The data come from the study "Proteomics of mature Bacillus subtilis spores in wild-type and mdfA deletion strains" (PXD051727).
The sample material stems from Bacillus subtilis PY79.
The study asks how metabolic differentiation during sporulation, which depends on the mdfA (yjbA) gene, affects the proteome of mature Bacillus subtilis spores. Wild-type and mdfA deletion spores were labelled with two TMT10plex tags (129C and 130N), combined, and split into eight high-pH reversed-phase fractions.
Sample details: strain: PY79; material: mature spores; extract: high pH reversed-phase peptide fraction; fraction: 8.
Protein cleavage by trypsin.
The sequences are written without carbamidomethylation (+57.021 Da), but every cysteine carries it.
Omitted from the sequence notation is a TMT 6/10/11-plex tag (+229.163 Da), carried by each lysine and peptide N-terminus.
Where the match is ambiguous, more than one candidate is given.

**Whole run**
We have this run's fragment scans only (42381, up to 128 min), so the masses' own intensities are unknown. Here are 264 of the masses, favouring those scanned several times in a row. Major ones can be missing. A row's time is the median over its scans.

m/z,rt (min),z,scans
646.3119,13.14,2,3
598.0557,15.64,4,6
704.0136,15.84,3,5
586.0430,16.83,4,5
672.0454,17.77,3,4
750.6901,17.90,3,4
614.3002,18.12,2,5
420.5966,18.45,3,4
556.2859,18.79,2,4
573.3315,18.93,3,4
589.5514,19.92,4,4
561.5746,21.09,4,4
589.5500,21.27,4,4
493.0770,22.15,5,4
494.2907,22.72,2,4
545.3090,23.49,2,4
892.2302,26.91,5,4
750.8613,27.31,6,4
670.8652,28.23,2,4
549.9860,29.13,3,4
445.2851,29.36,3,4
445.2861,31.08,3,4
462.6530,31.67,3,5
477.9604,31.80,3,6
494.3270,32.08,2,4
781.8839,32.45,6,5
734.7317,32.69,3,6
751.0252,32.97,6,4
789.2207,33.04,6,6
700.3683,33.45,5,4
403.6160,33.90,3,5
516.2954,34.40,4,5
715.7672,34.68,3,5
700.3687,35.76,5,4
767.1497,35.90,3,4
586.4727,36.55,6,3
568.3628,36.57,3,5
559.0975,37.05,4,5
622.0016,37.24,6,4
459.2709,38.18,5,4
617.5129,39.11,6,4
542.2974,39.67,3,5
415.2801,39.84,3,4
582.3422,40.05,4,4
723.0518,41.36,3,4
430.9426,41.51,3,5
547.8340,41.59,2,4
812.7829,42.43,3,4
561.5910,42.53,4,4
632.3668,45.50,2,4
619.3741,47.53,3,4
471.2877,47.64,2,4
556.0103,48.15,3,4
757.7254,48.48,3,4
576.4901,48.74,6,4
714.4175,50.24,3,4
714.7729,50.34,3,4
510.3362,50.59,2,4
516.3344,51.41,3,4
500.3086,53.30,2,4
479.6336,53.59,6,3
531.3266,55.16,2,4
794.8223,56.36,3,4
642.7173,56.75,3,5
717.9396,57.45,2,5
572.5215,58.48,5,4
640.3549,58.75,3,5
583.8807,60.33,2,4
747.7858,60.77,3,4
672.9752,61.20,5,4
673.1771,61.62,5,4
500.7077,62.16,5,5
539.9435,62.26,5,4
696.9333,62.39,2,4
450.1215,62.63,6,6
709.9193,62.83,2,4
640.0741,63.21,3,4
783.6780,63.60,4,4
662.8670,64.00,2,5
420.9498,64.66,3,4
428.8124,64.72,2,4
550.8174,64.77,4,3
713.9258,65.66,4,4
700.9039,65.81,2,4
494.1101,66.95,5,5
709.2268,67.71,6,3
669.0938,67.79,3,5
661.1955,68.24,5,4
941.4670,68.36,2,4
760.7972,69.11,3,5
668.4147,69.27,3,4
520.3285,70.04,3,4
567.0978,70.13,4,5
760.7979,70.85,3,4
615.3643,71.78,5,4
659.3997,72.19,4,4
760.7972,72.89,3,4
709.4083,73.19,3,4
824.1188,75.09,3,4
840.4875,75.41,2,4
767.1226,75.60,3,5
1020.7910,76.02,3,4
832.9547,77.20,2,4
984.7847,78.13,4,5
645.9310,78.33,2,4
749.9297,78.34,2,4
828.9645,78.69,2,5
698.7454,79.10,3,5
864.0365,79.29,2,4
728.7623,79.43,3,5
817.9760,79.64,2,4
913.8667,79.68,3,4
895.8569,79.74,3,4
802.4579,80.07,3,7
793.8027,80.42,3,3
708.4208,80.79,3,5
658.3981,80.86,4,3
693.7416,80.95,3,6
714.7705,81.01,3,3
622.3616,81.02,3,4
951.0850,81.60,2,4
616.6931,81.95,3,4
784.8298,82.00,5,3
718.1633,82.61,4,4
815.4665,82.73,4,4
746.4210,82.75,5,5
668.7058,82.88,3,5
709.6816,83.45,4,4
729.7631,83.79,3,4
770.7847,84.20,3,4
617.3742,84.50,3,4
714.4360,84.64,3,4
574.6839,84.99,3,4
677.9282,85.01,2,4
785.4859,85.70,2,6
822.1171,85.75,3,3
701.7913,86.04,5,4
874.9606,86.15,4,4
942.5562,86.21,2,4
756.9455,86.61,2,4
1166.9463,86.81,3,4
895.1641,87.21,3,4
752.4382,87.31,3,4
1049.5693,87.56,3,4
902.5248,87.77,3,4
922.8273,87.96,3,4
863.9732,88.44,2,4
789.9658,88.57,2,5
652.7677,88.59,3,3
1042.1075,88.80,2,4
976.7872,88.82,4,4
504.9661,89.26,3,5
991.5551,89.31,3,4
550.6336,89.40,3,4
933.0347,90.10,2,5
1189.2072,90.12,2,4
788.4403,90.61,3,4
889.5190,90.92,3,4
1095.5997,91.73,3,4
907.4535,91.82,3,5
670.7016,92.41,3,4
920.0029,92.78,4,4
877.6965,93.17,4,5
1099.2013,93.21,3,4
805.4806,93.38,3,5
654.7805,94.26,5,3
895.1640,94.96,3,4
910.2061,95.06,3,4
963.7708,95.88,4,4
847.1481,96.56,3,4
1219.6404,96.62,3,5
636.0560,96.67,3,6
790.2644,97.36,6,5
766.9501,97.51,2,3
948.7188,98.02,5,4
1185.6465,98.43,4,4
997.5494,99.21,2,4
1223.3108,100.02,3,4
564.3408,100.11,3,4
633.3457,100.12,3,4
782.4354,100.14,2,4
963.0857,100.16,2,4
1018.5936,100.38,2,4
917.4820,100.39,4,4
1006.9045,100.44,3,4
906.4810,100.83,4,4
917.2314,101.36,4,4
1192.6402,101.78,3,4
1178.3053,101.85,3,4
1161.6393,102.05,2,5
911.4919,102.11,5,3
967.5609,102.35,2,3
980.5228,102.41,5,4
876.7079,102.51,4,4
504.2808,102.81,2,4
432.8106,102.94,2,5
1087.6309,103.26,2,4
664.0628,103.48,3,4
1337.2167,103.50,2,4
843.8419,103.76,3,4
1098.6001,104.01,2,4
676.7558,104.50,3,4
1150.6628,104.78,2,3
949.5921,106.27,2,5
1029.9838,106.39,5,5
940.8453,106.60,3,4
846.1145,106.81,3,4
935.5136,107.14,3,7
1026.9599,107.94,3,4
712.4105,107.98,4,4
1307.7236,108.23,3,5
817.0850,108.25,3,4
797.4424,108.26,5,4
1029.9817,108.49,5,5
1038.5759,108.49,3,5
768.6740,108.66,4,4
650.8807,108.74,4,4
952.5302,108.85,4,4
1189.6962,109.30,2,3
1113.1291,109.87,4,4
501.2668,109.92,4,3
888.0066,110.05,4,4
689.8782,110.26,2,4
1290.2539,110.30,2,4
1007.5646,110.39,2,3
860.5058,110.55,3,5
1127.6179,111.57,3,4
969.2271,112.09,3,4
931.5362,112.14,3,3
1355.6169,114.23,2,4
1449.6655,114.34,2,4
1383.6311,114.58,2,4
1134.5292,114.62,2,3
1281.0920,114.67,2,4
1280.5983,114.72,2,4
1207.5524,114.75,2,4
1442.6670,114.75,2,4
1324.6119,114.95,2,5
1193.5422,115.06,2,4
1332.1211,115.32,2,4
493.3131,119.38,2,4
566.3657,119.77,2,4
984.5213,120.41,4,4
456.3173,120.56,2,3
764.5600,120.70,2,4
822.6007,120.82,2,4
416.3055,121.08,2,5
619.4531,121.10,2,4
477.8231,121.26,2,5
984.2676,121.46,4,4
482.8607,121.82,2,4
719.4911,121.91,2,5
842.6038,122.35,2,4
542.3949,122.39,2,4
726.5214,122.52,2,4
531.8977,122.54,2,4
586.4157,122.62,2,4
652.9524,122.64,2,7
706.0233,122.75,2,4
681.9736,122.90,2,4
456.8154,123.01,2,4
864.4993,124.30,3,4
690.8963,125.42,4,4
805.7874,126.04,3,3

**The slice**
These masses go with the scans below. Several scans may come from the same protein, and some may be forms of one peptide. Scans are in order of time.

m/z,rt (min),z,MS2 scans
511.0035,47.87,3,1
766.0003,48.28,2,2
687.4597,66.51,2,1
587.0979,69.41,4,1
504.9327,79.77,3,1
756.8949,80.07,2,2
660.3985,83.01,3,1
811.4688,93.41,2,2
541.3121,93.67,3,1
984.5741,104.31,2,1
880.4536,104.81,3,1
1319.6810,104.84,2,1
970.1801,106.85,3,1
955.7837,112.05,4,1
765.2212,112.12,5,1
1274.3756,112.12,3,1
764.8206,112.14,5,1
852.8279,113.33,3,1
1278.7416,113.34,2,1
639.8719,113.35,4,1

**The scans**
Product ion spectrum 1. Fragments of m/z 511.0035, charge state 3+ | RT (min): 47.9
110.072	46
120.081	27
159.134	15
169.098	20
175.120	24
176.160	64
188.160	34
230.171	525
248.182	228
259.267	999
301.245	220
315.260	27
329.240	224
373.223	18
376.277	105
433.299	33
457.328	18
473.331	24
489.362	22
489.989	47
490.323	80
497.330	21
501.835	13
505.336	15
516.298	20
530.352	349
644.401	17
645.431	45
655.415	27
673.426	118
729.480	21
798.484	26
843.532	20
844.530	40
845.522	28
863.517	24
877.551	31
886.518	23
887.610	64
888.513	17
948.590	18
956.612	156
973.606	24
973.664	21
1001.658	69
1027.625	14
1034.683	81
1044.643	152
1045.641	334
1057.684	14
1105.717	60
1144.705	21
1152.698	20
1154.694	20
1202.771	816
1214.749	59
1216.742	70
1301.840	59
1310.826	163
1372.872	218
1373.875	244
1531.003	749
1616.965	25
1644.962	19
Fragment assignments: 376.277 is y1; 433.299 is y2; 530.352 is y3; 887.610 is y4; 1034.683 is y5; 1105.717 is y6; 1202.771 is y7; 329.240 is b1; 497.330 is b3; 644.401 is b4; 1001.658 is b5; 301.245 is a1; 973.664 is a5; 505.336 is precursor-NH3+++; 1531.003 is precursor; 673.426 is internal PAFK; 120.081 is Imm-F; 230.171 is cleaved tag
Candidates:
  VPAFKPGK: very strong, 99%
Source protein: DNA-binding protein HU 1 (hbs, P08821)

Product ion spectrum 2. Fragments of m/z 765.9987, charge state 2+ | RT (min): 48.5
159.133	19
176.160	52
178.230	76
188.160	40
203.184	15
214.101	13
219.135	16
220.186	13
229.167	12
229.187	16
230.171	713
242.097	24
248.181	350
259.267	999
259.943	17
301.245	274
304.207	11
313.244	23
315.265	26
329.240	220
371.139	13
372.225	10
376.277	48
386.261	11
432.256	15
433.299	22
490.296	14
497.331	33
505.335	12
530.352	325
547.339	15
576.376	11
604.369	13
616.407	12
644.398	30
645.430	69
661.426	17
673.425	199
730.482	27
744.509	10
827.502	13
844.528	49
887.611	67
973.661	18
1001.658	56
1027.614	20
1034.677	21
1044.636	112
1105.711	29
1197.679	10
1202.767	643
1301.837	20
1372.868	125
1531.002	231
Same neutral mass as scan 1, in a different charge state. Recurring here: scan 1's b5, y1, y2, y3, y4, y5, y6 and y7.
Fragment assignments: 376.277 is y1; 433.299 is y2; 530.352 is y3; 887.611 is y4; 1034.677 is y5; 1105.711 is y6; 1202.767 is y7; 329.240 is b1; 497.331 is b3; 644.398 is b4; 1001.658 is b5; 301.245 is a1; 616.407 is a4; 973.661 is a5; 1531.002 is precursor; 576.376 is internal AFK; 673.425 is internal PAFK; 827.502 is internal PAFKPG; 230.171 is cleaved tag
Candidates:
  VPAFKPGK: very strong, 99%
Source protein: DNA-binding protein HU 1 (hbs, P08821)

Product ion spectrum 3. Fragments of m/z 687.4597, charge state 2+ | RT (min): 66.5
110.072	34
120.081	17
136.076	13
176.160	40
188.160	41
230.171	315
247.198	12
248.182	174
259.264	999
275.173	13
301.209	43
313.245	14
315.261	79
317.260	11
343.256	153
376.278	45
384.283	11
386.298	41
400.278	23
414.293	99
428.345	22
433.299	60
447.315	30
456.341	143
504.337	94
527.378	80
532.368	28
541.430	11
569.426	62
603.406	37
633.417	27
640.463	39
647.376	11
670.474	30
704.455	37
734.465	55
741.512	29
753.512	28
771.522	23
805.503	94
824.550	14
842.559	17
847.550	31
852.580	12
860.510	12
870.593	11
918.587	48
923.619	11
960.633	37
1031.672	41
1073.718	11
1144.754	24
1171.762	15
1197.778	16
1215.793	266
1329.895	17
Fragment assignments: 376.278 is y1; 805.503 is y4; 918.587 is y5; 1031.672 is y6; 343.256 is b1; 456.341 is b2; 569.426 is b3; 315.261 is a1; 428.345 is a2; 541.430 is a3; 230.171 is cleaved tag
Candidates:
  LLLRCLK: weak, 55%
Source protein: Lantibiotic immunity ABC transporter MutG family permease subunit (J5227_04640, A0A8I1WB84), if the peptide is right

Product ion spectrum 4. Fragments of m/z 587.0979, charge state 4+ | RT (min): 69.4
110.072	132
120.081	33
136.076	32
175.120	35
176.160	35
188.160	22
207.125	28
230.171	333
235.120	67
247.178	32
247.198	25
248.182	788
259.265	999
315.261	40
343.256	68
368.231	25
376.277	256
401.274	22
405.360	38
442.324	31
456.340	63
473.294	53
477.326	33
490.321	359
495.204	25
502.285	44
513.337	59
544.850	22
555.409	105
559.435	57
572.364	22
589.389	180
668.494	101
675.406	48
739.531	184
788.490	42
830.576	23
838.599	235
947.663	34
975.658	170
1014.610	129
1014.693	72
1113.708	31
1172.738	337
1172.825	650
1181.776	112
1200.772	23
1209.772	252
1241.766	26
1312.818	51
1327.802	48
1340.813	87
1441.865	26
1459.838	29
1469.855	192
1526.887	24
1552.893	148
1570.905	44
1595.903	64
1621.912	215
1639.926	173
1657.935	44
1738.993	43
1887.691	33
Fragment assignments: 376.277 is y1; 490.321 is y2; 589.389 is y3; 343.256 is b1; 456.340 is b2; 555.409 is b3; 668.494 is b4; 739.531 is b5; 838.599 is b6; 975.658 is b7; 1209.772 is b9; 1340.813 is b10; 1469.855 is b11; 1570.905 is b12; 1657.935 is b13; 473.294 is y2-NH3; 572.364 is y3-NH3; 1552.893 is b12-H2O; 1639.926 is b13-H2O; 1738.993 is b14-H2O; 315.261 is a1; 947.663 is a7; 1181.776 is a9; 1312.818 is a10; 1441.865 is a11; 495.204 is internal PHME; 110.072 is Imm-H; 230.171 is cleaved tag
Candidates:
  ILVLAVHPHMETSVVNK: very strong, 99%
Source protein: General stress protein 14 (ywrO, P80871)

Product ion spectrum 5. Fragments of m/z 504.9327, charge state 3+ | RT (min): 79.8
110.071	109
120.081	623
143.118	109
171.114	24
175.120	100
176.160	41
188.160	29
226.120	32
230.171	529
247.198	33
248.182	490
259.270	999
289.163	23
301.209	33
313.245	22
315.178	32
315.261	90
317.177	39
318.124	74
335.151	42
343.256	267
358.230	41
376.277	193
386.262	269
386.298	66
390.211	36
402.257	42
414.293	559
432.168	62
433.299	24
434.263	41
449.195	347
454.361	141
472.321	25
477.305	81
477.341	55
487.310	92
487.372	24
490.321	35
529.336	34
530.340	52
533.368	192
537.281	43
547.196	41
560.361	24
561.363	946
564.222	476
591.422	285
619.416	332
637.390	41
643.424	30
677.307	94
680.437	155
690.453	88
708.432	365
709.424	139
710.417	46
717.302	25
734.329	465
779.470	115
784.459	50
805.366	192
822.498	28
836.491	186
Fragment assignments: 175.120 is y1; 335.151 is y2; 449.195 is y3; 564.222 is y4; 677.307 is y5; 734.329 is y6; 805.366 is y7; 343.256 is b1; 414.293 is b2; 561.363 is b3; 708.432 is b4; 779.470 is b5; 836.491 is b6; 318.124 is y2-NH3; 432.168 is y3-NH3; 547.196 is y4-NH3; 717.302 is y6-NH3; 315.261 is a1; 386.298 is a2; 533.368 is a3; 680.437 is a4; 143.118 is internal GI-CO; 171.114 is internal GI; 120.081 is Imm-F; 230.171 is cleaved tag
Candidates:
  LAFFAGIDNCR: very strong, 99%
Source protein: 3-hydroxyacyl-[acyl-carrier-protein] dehydratase FabZ (fabZ, P94584)

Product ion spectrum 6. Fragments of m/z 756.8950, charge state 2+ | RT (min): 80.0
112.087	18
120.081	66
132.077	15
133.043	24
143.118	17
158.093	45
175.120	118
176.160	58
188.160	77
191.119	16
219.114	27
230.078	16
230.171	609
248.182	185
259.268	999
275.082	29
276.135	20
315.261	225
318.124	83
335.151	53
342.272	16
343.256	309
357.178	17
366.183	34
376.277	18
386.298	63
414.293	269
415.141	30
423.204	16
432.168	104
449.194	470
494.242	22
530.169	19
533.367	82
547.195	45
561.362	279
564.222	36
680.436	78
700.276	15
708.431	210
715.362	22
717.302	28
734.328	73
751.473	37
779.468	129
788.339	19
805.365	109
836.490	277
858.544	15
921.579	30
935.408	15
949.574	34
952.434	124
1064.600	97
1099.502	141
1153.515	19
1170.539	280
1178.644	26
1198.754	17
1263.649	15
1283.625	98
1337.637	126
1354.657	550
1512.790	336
Same neutral mass as scan 5, at another charge and at about the same time. Recurring here: that scan's b5, b6, y1, y2, y3, y4, y6 and y7.
Fragment assignments: 175.120 is y1; 335.151 is y2; 449.194 is y3; 564.222 is y4; 734.328 is y6; 805.365 is y7; 952.434 is y8; 1099.502 is y9; 1170.539 is y10; 343.256 is b1; 414.293 is b2; 561.362 is b3; 708.431 is b4; 779.468 is b5; 836.490 is b6; 949.574 is b7; 1064.600 is b8; 1178.644 is b9; 158.093 is y1-NH3; 318.124 is y2-NH3; 432.168 is y3-NH3; 547.195 is y4-NH3; 717.302 is y6-NH3; 788.339 is y7-NH3; 935.408 is y8-NH3; 1153.515 is y10-NH3; 315.261 is a1; 386.298 is a2; 533.367 is a3; 680.436 is a4; 751.473 is a5; 921.579 is a7; 1512.790 is precursor; 191.119 is internal AF-CO; 219.114 is internal AF; 230.078 is internal DN; 275.082 is internal NC; 276.135 is internal FAG; 357.178 is internal AGID; 366.183 is internal AFF; 423.204 is internal FFAG; 112.087 is Imm-R-NH3; 120.081 is Imm-F; 133.043 is Imm-C(cam); 230.171 is cleaved tag
Candidates:
  LAFFAGIDNCR: very strong, 99%
Source protein: 3-hydroxyacyl-[acyl-carrier-protein] dehydratase FabZ (fabZ, P94584)

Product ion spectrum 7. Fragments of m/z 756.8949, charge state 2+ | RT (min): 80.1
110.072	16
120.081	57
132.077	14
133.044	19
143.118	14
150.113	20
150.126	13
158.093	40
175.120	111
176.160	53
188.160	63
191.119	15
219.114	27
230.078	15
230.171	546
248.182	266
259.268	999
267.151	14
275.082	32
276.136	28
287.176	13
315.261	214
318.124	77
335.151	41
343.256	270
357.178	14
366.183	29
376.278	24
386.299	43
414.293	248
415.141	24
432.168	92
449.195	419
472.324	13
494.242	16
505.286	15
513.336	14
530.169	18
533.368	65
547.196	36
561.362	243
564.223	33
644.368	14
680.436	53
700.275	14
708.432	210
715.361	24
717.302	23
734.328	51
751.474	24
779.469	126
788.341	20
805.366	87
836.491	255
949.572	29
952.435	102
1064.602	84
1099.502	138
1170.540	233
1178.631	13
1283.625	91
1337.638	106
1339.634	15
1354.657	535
Same precursor as scan 6 and at about the same time. Shared peaks include that scan's y2, y3, y4, y6, y7, y8, y9 and y10.
Fragment assignments: 175.120 is y1; 335.151 is y2; 449.195 is y3; 564.223 is y4; 734.328 is y6; 805.366 is y7; 952.435 is y8; 1099.502 is y9; 1170.540 is y10; 343.256 is b1; 414.293 is b2; 561.362 is b3; 708.432 is b4; 779.469 is b5; 836.491 is b6; 949.572 is b7; 1064.602 is b8; 158.093 is y1-NH3; 318.124 is y2-NH3; 432.168 is y3-NH3; 547.196 is y4-NH3; 717.302 is y6-NH3; 788.341 is y7-NH3; 315.261 is a1; 386.299 is a2; 533.368 is a3; 680.436 is a4; 751.474 is a5; 191.119 is internal AF-CO; 219.114 is internal AF; 230.078 is internal DN; 275.082 is internal NC; 276.136 is internal FAG; 357.178 is internal AGID; 366.183 is internal AFF; 120.081 is Imm-F; 133.044 is Imm-C(cam); 230.171 is cleaved tag
Candidates:
  LAFFAGIDNCR: very strong, 99%
Source protein: 3-hydroxyacyl-[acyl-carrier-protein] dehydratase FabZ (fabZ, P94584)

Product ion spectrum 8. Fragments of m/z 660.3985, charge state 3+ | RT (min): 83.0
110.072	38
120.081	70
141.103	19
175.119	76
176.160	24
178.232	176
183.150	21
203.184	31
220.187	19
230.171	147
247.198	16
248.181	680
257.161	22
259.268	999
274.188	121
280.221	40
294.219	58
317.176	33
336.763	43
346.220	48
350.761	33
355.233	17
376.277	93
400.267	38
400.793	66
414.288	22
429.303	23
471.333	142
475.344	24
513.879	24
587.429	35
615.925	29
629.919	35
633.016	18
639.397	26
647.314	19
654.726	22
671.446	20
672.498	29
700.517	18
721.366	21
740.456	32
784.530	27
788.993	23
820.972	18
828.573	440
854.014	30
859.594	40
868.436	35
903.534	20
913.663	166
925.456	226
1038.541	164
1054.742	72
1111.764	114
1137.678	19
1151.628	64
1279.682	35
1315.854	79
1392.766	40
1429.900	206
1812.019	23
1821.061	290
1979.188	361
Fragment assignments: 175.119 is y1; 274.188 is y2; 721.366 is y6; 868.436 is y7; 925.456 is y8; 1038.541 is y9; 1151.628 is y10; 1279.682 is y11; 1392.766 is y12; 587.429 is b1; 294.219 is b1++; 700.517 is b2; 350.761 is b2++; 828.573 is b3; 471.333 is b4++; 1054.742 is b5; 1111.764 is b6; 629.919 is b7++; 1315.854 is b8; 1429.900 is b9; 788.993 is b10++; 257.161 is y2-NH3; 647.314 is y5-NH3; 654.726 is precursor-NH3+++; 1979.188 is precursor; 355.233 is internal IQL; 120.081 is Imm-F; 230.171 is cleaved tag
Candidates:
  KIQLIGFGNFEVR: very strong, 99%
Source protein: DNA-binding protein HU 1 (hbs, P08821)

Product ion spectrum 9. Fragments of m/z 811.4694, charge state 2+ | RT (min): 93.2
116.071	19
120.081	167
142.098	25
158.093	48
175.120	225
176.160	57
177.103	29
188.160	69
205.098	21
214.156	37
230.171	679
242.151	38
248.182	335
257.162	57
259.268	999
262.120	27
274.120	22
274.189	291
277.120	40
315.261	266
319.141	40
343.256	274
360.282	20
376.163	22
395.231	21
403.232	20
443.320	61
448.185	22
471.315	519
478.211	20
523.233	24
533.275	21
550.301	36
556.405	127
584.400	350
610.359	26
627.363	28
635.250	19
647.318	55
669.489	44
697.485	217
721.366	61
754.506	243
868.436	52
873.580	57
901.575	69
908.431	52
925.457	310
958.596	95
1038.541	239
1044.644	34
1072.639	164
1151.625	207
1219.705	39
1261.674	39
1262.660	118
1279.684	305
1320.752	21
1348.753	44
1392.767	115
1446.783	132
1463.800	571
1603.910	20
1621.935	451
Compared with scan 8, this peptide measures about 357.25 Da lighter. Shared peaks include scan 8's y1, y2, y6, y7, y8, y9, y10 and y11. Shifted by that mass: scan 8's b3 to 471.315 (b2 here), b5 to 697.485 (b4 here), b6 to 754.506 (b5 here), b8 to 958.596 (b7 here), b9 to 1072.639 (b8 here).
Fragment assignments: 175.120 is y1; 274.189 is y2; 403.232 is y3; 550.301 is y4; 721.366 is y6; 868.436 is y7; 925.457 is y8; 1038.541 is y9; 1151.625 is y10; 1279.684 is y11; 343.256 is b1; 471.315 is b2; 584.400 is b3; 697.485 is b4; 754.506 is b5; 901.575 is b6; 958.596 is b7; 1072.639 is b8; 1219.705 is b9; 1348.753 is b10; 158.093 is y1-NH3; 257.162 is y2-NH3; 533.275 is y4-NH3; 647.318 is y5-NH3; 908.431 is y8-NH3; 1261.674 is y11-H2O; 1262.660 is y11-NH3; 315.261 is a1; 443.320 is a2; 556.405 is a3; 669.489 is a4; 873.580 is a6; 1044.644 is a8; 1320.752 is a10; 1621.935 is precursor; 177.103 is internal GF-CO; 205.098 is internal GF; 214.156 is internal QL-CO; 242.151 is internal QL; 262.120 is internal NF; 277.120 is internal FE; 319.141 is internal FGN; 376.163 is internal GFGN; 448.185 is internal GNFE; 120.081 is Imm-F; 230.171 is cleaved tag
Candidates:
  IQLIGFGNFEVR: very strong, 99%
Source protein: DNA-binding protein HU 1 (hbs, P08821)

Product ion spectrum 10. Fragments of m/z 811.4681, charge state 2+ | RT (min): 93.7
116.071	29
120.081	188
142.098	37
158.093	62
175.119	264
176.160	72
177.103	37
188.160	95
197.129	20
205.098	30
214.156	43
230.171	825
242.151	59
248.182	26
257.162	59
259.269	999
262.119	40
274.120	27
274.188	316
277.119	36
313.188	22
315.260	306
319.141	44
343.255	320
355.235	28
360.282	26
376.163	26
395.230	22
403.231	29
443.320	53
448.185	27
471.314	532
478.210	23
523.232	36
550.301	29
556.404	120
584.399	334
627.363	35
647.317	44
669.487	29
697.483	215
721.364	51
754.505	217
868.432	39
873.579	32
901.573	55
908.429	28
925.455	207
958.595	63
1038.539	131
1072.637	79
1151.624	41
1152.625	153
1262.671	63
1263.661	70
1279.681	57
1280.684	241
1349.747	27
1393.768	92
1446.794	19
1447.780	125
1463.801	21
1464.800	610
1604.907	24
The same precursor as scan 9. Recurring here: scan 9's y3, y4, y6, y7, y8, y9, y10 and y11.
Fragment assignments: 175.119 is y1; 274.188 is y2; 403.231 is y3; 550.301 is y4; 721.364 is y6; 868.432 is y7; 925.455 is y8; 1038.539 is y9; 1151.624 is y10; 1279.681 is y11; 343.255 is b1; 471.314 is b2; 584.399 is b3; 697.483 is b4; 754.505 is b5; 901.573 is b6; 958.595 is b7; 1072.637 is b8; 158.093 is y1-NH3; 257.162 is y2-NH3; 647.317 is y5-NH3; 908.429 is y8-NH3; 315.260 is a1; 443.320 is a2; 556.404 is a3; 669.487 is a4; 873.579 is a6; 177.103 is internal GF-CO; 205.098 is internal GF; 214.156 is internal QL-CO; 242.151 is internal QL; 262.119 is internal NF; 277.119 is internal FE; 319.141 is internal FGN; 355.235 is internal QLI; 376.163 is internal GFGN; 448.185 is internal GNFE; 120.081 is Imm-F; 230.171 is cleaved tag
Candidates:
  IQLIGFGNFEVR: very strong, 99%
Source protein: DNA-binding protein HU 1 (hbs, P08821)

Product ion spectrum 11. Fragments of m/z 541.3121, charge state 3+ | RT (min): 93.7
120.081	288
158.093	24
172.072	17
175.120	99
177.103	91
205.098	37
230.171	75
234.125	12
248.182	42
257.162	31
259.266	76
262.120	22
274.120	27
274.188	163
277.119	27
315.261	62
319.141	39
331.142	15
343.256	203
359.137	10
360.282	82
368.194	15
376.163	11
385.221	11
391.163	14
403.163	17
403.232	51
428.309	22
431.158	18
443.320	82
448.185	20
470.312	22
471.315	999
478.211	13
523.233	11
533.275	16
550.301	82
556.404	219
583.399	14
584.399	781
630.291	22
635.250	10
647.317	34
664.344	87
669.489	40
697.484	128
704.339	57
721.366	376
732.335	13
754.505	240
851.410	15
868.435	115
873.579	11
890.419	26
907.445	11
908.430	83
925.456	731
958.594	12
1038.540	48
The same neutral mass as scan 10, at another charge and at about the same time. Recurring here: scan 10's y1, y2, y3, y4, y6, y7, y8 and y9.
Fragment assignments: 175.120 is y1; 274.188 is y2; 403.232 is y3; 550.301 is y4; 664.344 is y5; 721.366 is y6; 868.435 is y7; 925.456 is y8; 1038.540 is y9; 343.256 is b1; 471.315 is b2; 584.399 is b3; 697.484 is b4; 754.505 is b5; 958.594 is b7; 158.093 is y1-NH3; 257.162 is y2-NH3; 385.221 is y3-H2O; 533.275 is y4-NH3; 647.317 is y5-NH3; 704.339 is y6-NH3; 851.410 is y7-NH3; 907.445 is y8-H2O; 908.430 is y8-NH3; 315.261 is a1; 443.320 is a2; 556.404 is a3; 669.489 is a4; 172.072 is internal GN; 177.103 is internal GF-CO; 205.098 is internal GF; 234.125 is internal NF-CO; 262.120 is internal NF; 277.119 is internal FE; 319.141 is internal FGN; 376.163 is internal GFGN; 391.163 is internal NFE; 448.185 is internal GNFE; 120.081 is Imm-F; 230.171 is cleaved tag
Candidates:
  IQLIGFGNFEVR: very strong, 99%
Source protein: DNA-binding protein HU 1 (hbs, P08821)

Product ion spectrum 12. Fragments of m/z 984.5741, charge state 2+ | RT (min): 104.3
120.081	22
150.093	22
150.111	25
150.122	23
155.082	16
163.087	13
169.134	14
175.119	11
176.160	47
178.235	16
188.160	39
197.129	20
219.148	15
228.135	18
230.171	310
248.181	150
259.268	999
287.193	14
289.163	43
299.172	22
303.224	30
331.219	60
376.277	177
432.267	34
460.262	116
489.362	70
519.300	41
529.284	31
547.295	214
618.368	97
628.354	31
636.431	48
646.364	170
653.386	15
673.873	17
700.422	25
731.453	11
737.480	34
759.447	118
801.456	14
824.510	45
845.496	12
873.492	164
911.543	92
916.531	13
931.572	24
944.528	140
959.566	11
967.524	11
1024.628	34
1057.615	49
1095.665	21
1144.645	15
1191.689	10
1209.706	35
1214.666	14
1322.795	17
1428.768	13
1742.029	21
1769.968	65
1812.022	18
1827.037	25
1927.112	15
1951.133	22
Fragment assignments: 376.277 is y1; 489.362 is y2; 636.431 is y3; 737.480 is y4; 824.510 is y5; 911.543 is y6; 1024.628 is y7; 1095.665 is y8; 1209.706 is y9; 1322.795 is y10; 331.219 is b1; 460.262 is b2; 547.295 is b3; 646.364 is b4; 759.447 is b5; 873.492 is b6; 944.528 is b7; 1057.615 is b8; 1144.645 is b9; 1191.689 is y9-H2O; 653.386 is y10-NH3++; 529.284 is b3-H2O; 628.354 is b4-H2O; 303.224 is a1; 432.267 is a2; 519.300 is a3; 618.368 is a4; 731.453 is a5; 845.496 is a6; 916.531 is a7; 228.135 is internal LN; 299.172 is internal LNA; 120.081 is Imm-F; 230.171 is cleaved tag
Candidates:
  TESVLNAISSTFLK: very strong, 99%
Source protein: Teichuronic acid biosynthesis protein TuaF (tuaF, O32269)

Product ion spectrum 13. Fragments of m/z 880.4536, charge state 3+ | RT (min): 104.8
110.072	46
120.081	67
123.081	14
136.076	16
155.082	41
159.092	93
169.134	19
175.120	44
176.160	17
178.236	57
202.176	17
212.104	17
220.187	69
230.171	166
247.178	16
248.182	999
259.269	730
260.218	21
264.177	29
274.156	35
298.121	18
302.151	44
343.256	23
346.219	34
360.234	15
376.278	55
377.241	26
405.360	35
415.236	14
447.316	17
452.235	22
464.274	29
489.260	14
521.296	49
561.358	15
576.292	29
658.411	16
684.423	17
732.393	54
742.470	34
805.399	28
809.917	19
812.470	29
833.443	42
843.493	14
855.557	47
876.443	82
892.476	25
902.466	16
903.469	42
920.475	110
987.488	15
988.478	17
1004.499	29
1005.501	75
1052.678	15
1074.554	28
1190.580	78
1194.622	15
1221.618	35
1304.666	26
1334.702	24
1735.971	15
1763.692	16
Fragment assignments: 175.120 is y1; 489.260 is y3; 576.292 is y4; 805.399 is y6; 876.443 is y7; 1004.499 is y8; 1190.580 is y9; 377.241 is b1; 464.274 is b2; 521.296 is b3; 732.393 is b5; 833.443 is b6; 920.475 is b7; 1074.554 is b9; 1221.618 is b10; 1334.702 is b11; 902.466 is b7-H2O; 892.476 is a7; 302.151 is internal PGF; 415.236 is internal PGFL; 120.081 is Imm-F; 159.092 is Imm-W; 230.171 is cleaved tag; 903.469 is b7-H2O isotope; 1005.501 is y8 isotope
Candidates:
  FSGPNTSPGFLLWQATQSWQR via the M+2 peak: very strong, 99%
Source protein: Uncharacterized HTH-type transcriptional regulator YdcH (ydcH, P96625)

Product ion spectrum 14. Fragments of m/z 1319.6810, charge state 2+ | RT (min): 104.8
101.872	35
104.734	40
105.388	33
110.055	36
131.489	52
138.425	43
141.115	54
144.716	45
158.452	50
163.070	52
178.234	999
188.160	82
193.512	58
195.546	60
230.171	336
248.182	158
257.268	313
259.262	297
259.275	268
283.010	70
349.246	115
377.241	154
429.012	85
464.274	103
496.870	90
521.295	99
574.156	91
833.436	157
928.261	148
Fragment assignments: 377.241 is b1; 464.274 is b2; 521.295 is b3; 833.436 is b6; 349.246 is a1; 230.171 is cleaved tag
Candidates:
  FSGPNTSPGFLLWQATQSWQR via the M+1 peak: weak, 60%
Source protein: Uncharacterized HTH-type transcriptional regulator YdcH (ydcH, P96625), if the peptide is right

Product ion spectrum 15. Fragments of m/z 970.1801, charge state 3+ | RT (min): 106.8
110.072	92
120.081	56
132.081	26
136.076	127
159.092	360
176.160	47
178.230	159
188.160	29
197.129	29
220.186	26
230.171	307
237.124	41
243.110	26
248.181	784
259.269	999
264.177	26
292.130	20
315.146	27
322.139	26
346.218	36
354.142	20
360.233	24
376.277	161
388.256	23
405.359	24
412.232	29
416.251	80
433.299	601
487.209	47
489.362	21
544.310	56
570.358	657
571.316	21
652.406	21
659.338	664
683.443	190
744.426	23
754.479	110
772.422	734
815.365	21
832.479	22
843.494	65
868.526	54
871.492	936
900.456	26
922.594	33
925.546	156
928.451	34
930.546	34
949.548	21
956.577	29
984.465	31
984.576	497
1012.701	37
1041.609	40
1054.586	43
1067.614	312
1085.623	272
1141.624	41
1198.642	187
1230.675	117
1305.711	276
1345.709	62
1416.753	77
Fragment assignments: 376.277 is y1; 433.299 is y2; 570.358 is y3; 683.443 is y4; 754.479 is y5; 868.526 is y6; 925.546 is y7; 1054.586 is y8; 1141.624 is y9; 571.316 is y9++; 1198.642 is y10; 1345.709 is y11; 1416.753 is y12; 416.251 is b1; 544.310 is b2; 659.338 is b3; 772.422 is b4; 871.492 is b5; 984.576 is b6; 1085.623 is b7; 1305.711 is b9; 1067.614 is b7-H2O; 1230.675 is b8-H2O; 388.256 is a1; 744.426 is a4; 843.494 is a5; 956.577 is a6; 243.110 is internal GNA; 292.130 is internal FGS; 315.146 is internal GWA; 322.139 is internal TYG; 110.072 is Imm-H; 120.081 is Imm-F; 136.076 is Imm-Y; 159.092 is Imm-W; 230.171 is cleaved tag
Candidates:
  WQDLVLTYGWAFGSEGNALHGK via the M+1 peak: very strong, 99%
Source protein: General stress protein 14 (ywrO, P80871)

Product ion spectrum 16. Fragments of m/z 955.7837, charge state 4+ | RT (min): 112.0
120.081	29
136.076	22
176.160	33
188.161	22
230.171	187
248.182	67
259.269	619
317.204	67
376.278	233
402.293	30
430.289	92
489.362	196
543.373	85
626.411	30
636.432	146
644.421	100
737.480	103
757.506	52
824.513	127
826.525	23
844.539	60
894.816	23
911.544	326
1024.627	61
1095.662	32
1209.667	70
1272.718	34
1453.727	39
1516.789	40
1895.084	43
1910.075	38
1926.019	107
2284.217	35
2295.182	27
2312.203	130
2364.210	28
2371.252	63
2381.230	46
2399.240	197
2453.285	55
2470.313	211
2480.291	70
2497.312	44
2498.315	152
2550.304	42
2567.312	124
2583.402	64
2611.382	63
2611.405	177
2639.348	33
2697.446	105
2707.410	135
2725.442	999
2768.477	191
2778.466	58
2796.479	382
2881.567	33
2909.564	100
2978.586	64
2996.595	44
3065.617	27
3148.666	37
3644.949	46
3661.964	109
Relative to scan 12, this peptide measures about 1851.97 Da heavier. Recurring here: scan 12's y1, y2, y3, y4, y5, y6, y7 and y8. Shifted by that mass: that scan's b2 to 2312.203 (b16 here), b3 to 2399.240 (b17 here), b4 to 2498.315 (b18 here), b5 to 2611.382 (b19 here), b6 to 2725.442 (b20 here).
Fragment assignments: 376.278 is y1; 489.362 is y2; 636.432 is y3; 737.480 is y4; 824.513 is y5; 911.544 is y6; 1024.627 is y7; 1095.662 is y8; 1895.084 is y15; 317.204 is b1; 430.289 is b2; 543.373 is b3; 644.421 is b4; 757.506 is b5; 844.539 is b6; 1209.667 is b9; 1453.727 is b11; 1926.019 is b13; 2312.203 is b16; 2399.240 is b17; 2498.315 is b18; 2611.382 is b19; 2725.442 is b20; 2796.479 is b21; 2909.564 is b22; 2996.595 is b23; 626.411 is b4-H2O; 826.525 is b6-H2O; 2295.182 is b16-NH3; 2381.230 is b17-H2O; 2480.291 is b18-H2O; 2707.410 is b20-H2O; 2778.466 is b21-H2O; 2978.586 is b23-H2O; 3065.617 is b24-H2O; 402.293 is a2; 2284.217 is a16; 2371.252 is a17; 2470.313 is a18; 2583.402 is a19; 2697.446 is a20; 2768.477 is a21; 2881.567 is a22; 120.081 is Imm-F; 136.076 is Imm-Y; 230.171 is cleaved tag
Candidates:
  SLLTLSYSDEDKDRTESVLNAISSTFLK: strong, 90%
Source protein: Teichuronic acid biosynthesis protein TuaF (tuaF, O32269)

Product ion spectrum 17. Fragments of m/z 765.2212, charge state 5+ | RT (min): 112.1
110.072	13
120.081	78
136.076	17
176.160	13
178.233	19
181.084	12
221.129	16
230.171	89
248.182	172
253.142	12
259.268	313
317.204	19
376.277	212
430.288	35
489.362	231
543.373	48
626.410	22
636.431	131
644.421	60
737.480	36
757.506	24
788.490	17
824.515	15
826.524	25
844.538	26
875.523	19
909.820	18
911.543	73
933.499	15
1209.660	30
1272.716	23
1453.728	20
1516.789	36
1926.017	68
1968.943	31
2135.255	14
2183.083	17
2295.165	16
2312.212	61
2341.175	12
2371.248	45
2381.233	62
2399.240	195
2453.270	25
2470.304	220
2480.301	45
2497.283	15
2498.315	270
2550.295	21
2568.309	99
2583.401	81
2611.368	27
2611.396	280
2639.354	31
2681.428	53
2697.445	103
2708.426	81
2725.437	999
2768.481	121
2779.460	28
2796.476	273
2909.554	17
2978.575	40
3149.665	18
Fragment assignments: 376.277 is y1; 489.362 is y2; 636.431 is y3; 737.480 is y4; 824.515 is y5; 911.543 is y6; 317.204 is b1; 430.288 is b2; 543.373 is b3; 644.421 is b4; 757.506 is b5; 844.538 is b6; 1209.660 is b9; 1453.728 is b11; 1926.017 is b13; 2312.212 is b16; 2399.240 is b17; 2498.315 is b18; 2611.396 is b19; 2725.437 is b20; 2796.476 is b21; 2909.554 is b22; 626.410 is b4-H2O; 826.524 is b6-H2O; 2381.233 is b17-H2O; 2480.301 is b18-H2O; 2708.426 is b20-NH3; 2779.460 is b21-NH3; 2978.575 is b23-H2O; 2371.248 is a17; 2470.304 is a18; 2583.401 is a19; 2697.445 is a20; 2768.481 is a21; 120.081 is Imm-F; 136.076 is Imm-Y; 230.171 is cleaved tag
Candidates:
  SLLTLSYSDEDKDRTESVLNAISSTFLK via the M+2 peak: moderate, 80%
  SLLTLSYSDEDKDRTESVLN[+0.9840]AISSTFLK via the M+1 peak: very weak, 15%
A deamidated peptide is hard to tell from a heavier isotope of the unmodified one.
Source protein: Teichuronic acid biosynthesis protein TuaF (tuaF, O32269)

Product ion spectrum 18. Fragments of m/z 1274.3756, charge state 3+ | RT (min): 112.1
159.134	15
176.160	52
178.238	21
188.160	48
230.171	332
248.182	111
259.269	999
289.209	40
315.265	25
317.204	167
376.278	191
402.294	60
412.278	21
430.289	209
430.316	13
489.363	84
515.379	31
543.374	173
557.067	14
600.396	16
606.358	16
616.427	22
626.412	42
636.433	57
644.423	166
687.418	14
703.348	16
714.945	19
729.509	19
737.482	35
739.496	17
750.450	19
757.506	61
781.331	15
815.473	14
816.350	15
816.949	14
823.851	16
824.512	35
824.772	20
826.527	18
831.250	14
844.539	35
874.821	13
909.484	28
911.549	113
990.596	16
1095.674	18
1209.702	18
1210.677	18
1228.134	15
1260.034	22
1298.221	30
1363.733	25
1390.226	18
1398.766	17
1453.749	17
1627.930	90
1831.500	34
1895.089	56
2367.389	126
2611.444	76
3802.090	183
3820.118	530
Fragment assignments: 376.278 is y1; 489.363 is y2; 636.433 is y3; 737.482 is y4; 824.512 is y5; 911.549 is y6; 1095.674 is y8; 1209.702 is y9; 1895.089 is y15; 2367.389 is y17; 2611.444 is y19; 1363.733 is y20++; 317.204 is b1; 430.289 is b2; 543.374 is b3; 644.423 is b4; 757.506 is b5; 844.539 is b6; 412.278 is b2-H2O; 626.412 is b4-H2O; 739.496 is b5-H2O; 826.527 is b6-H2O; 1390.226 is b21-NH3++; 289.209 is a1; 402.294 is a2; 515.379 is a3; 616.427 is a4; 729.509 is a5; 3820.118 is precursor; 230.171 is cleaved tag
Candidates:
  SLLTLSYSDEDKDRTESVLNAISSTFLK via the M+1 peak: very strong, 99%
Source protein: Teichuronic acid biosynthesis protein TuaF (tuaF, O32269)

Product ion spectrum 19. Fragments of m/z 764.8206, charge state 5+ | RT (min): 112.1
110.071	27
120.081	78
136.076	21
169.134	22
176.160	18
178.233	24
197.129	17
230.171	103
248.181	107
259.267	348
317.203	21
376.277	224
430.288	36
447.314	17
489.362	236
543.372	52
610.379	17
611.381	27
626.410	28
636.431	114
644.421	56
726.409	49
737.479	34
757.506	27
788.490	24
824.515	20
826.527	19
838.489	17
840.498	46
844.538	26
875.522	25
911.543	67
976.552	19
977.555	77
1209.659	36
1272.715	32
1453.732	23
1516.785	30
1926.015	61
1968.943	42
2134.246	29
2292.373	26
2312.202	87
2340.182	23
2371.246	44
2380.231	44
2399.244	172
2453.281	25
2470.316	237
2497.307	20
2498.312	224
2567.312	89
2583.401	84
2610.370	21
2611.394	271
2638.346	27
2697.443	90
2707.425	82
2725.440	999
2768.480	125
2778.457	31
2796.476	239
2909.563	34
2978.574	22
The same neutral mass as scan 16, in a different charge state and at about the same time. The peaks in common include that scan's b21, b22, y1, y2, y3, y4, y5 and y6.
Fragment assignments: 376.277 is y1; 489.362 is y2; 636.431 is y3; 737.479 is y4; 824.515 is y5; 911.543 is y6; 317.203 is b1; 430.288 is b2; 543.372 is b3; 644.421 is b4; 757.506 is b5; 844.538 is b6; 1209.659 is b9; 1453.732 is b11; 1926.015 is b13; 2312.202 is b16; 2399.244 is b17; 2498.312 is b18; 2611.394 is b19; 2725.440 is b20; 2796.476 is b21; 2909.563 is b22; 626.410 is b4-H2O; 826.527 is b6-H2O; 2707.425 is b20-H2O; 2778.457 is b21-H2O; 2978.574 is b23-H2O; 2371.246 is a17; 2470.316 is a18; 2583.401 is a19; 2697.443 is a20; 2768.480 is a21; 120.081 is Imm-F; 136.076 is Imm-Y; 230.171 is cleaved tag
Candidates:
  SLLTLSYSDEDKDRTESVLNAISSTFLK: very strong, 99%
Source protein: Teichuronic acid biosynthesis protein TuaF (tuaF, O32269)

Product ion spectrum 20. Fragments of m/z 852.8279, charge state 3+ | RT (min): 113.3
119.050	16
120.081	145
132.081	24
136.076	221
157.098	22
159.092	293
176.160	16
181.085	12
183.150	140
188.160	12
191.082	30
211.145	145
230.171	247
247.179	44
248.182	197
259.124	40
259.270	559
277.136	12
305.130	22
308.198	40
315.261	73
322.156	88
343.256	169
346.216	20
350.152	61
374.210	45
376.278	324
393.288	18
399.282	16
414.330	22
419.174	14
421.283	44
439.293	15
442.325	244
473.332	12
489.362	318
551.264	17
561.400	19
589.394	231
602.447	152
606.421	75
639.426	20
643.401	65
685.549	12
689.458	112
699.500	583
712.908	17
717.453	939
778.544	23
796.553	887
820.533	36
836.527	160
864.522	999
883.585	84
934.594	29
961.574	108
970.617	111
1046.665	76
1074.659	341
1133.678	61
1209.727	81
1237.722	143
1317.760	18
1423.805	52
Fragment assignments: 376.278 is y1; 489.362 is y2; 602.447 is y3; 699.500 is y4; 796.553 is y5; 883.585 is y6; 970.617 is y7; 1133.678 is y8; 343.256 is b1; 442.325 is b2; 589.394 is b3; 717.453 is b4; 864.522 is b5; 961.574 is b6; 1074.659 is b7; 1237.722 is b8; 1423.805 is b9; 315.261 is a1; 414.330 is a2; 561.400 is a3; 689.458 is a4; 836.527 is a5; 1046.665 is a7; 1209.727 is a8; 183.150 is internal PL-CO; 211.145 is internal PL; 308.198 is internal PPL; 322.156 is internal YW-CO; 350.152 is internal YW; 374.210 is internal PLY; 421.283 is internal PPLL; 120.081 is Imm-F; 136.076 is Imm-Y; 159.092 is Imm-W; 230.171 is cleaved tag
Candidates:
  IVFQFPLYWYSSPPLLK: very strong, 99%
Source protein: General stress protein 14 (ywrO, P80871) (or a close relative)

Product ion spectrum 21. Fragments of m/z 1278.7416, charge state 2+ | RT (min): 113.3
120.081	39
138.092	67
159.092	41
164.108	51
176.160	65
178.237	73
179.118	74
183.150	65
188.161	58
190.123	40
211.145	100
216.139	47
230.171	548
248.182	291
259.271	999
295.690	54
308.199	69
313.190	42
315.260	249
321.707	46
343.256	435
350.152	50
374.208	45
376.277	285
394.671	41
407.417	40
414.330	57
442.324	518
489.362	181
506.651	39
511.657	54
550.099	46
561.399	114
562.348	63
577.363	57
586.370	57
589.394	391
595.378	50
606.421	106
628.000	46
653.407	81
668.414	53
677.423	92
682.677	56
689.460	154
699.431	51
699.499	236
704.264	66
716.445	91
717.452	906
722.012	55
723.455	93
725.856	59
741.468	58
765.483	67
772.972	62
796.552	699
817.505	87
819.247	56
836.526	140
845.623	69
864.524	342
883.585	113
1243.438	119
Same neutral mass as scan 20, at another charge and at about the same time. Shared peaks include scan 20's b3, b4, b5, y1, y2, y4, y5 and y6.
Fragment assignments: 376.277 is y1; 489.362 is y2; 699.499 is y4; 796.552 is y5; 883.585 is y6; 343.256 is b1; 442.324 is b2; 589.394 is b3; 717.452 is b4; 864.524 is b5; 315.260 is a1; 414.330 is a2; 561.399 is a3; 689.460 is a4; 836.526 is a5; 183.150 is internal PL-CO; 211.145 is internal PL; 308.199 is internal PPL; 350.152 is internal YW; 374.208 is internal PLY; 120.081 is Imm-F; 159.092 is Imm-W; 230.171 is cleaved tag
Candidates:
  IVFQFPLYWYSSPPLLK: very strong, 99%
Source protein: General stress protein 14 (ywrO, P80871) (or a close relative)

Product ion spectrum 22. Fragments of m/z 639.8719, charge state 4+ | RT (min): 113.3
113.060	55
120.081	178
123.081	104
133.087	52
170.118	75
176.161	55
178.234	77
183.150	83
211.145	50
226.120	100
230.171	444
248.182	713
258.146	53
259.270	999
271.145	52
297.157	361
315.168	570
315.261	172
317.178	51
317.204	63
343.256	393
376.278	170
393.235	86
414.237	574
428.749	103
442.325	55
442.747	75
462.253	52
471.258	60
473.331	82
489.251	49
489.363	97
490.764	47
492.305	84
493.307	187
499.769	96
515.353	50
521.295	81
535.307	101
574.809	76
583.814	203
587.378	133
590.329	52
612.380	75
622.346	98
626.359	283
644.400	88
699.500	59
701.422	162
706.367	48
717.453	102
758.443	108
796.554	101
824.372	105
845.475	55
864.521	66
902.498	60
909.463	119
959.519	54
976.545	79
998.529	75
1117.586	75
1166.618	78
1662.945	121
The same neutral mass as scan 20, in a different charge state and at about the same time. Recurring here: that scan's b1, b2, b4, b5, y1, y2, y4 and y5.
Fragment assignments: 376.278 is y1; 489.363 is y2; 699.500 is y4; 796.554 is y5; 343.256 is b1; 442.325 is b2; 717.453 is b4; 864.521 is b5; 315.261 is a1; 120.081 is Imm-F; 230.171 is cleaved tag
Candidates:
  IVFQFPLYWYSSPPLLK: very strong, 99%
Source protein: General stress protein 14 (ywrO, P80871) (or a close relative)

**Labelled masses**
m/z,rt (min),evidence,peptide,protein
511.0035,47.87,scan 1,VPAFKPGK,hbs
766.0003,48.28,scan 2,VPAFKPGK,hbs
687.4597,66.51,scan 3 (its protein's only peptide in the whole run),LLLRCLK (uncertain),"Lantibiotic immunity ABC transporter MutG family permease subunit (A0A8I1WB84), if the peptide is right (rests on one peptide)"
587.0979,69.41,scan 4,ILVLAVHPHMETSVVNK,ywrO
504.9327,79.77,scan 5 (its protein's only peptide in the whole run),LAFFAGIDNCR,fabZ (rests on one peptide)
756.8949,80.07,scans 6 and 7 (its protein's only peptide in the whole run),LAFFAGIDNCR,fabZ (rests on one peptide)
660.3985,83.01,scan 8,KIQLIGFGNFEVR,hbs
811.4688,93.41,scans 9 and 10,IQLIGFGNFEVR,hbs
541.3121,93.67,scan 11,IQLIGFGNFEVR,hbs
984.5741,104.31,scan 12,TESVLNAISSTFLK,tuaF
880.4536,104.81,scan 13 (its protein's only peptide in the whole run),FSGPNTSPGFLLWQATQSWQR via the M+2 peak,ydcH (rests on one peptide)
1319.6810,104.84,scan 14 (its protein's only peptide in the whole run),FSGPNTSPGFLLWQATQSWQR via the M+1 peak (uncertain),"ydcH, if the peptide is right (rests on one peptide)"
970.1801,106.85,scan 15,WQDLVLTYGWAFGSEGNALHGK via the M+1 peak,ywrO
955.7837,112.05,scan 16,SLLTLSYSDEDKDRTESVLNAISSTFLK,tuaF
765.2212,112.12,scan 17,SLLTLSYSDEDKDRTESVLNAISSTFLK via the M+2 peak (uncertain),tuaF
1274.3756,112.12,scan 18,SLLTLSYSDEDKDRTESVLNAISSTFLK via the M+1 peak,tuaF
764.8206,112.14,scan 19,SLLTLSYSDEDKDRTESVLNAISSTFLK,tuaF
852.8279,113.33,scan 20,IVFQFPLYWYSSPPLLK,ywrO (or a close relative)
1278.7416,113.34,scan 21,IVFQFPLYWYSSPPLLK,ywrO (or a close relative)
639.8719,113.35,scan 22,IVFQFPLYWYSSPPLLK,ywrO (or a close relative)

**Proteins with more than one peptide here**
- Scans 1, 2, 8, 9, 10 and 11: 3 peptides of DNA-binding protein HU 1 (hbs, P08821). These scans cover residues 41-53 and 76-83 of its 92 residues.
- Scans 4, 15, 20, 21 and 22: 3 peptides of General stress protein 14 (ywrO, P80871). These scans cover residues 3-19, 60-76 and 78-99 of its 175 residues. 1 of the peptides could also come from a close relative.
- Scans 12, 16, 17, 18 and 19: 2 peptides of Teichuronic acid biosynthesis protein TuaF (tuaF, O32269). These scans cover residues 102-129 of its 226 residues.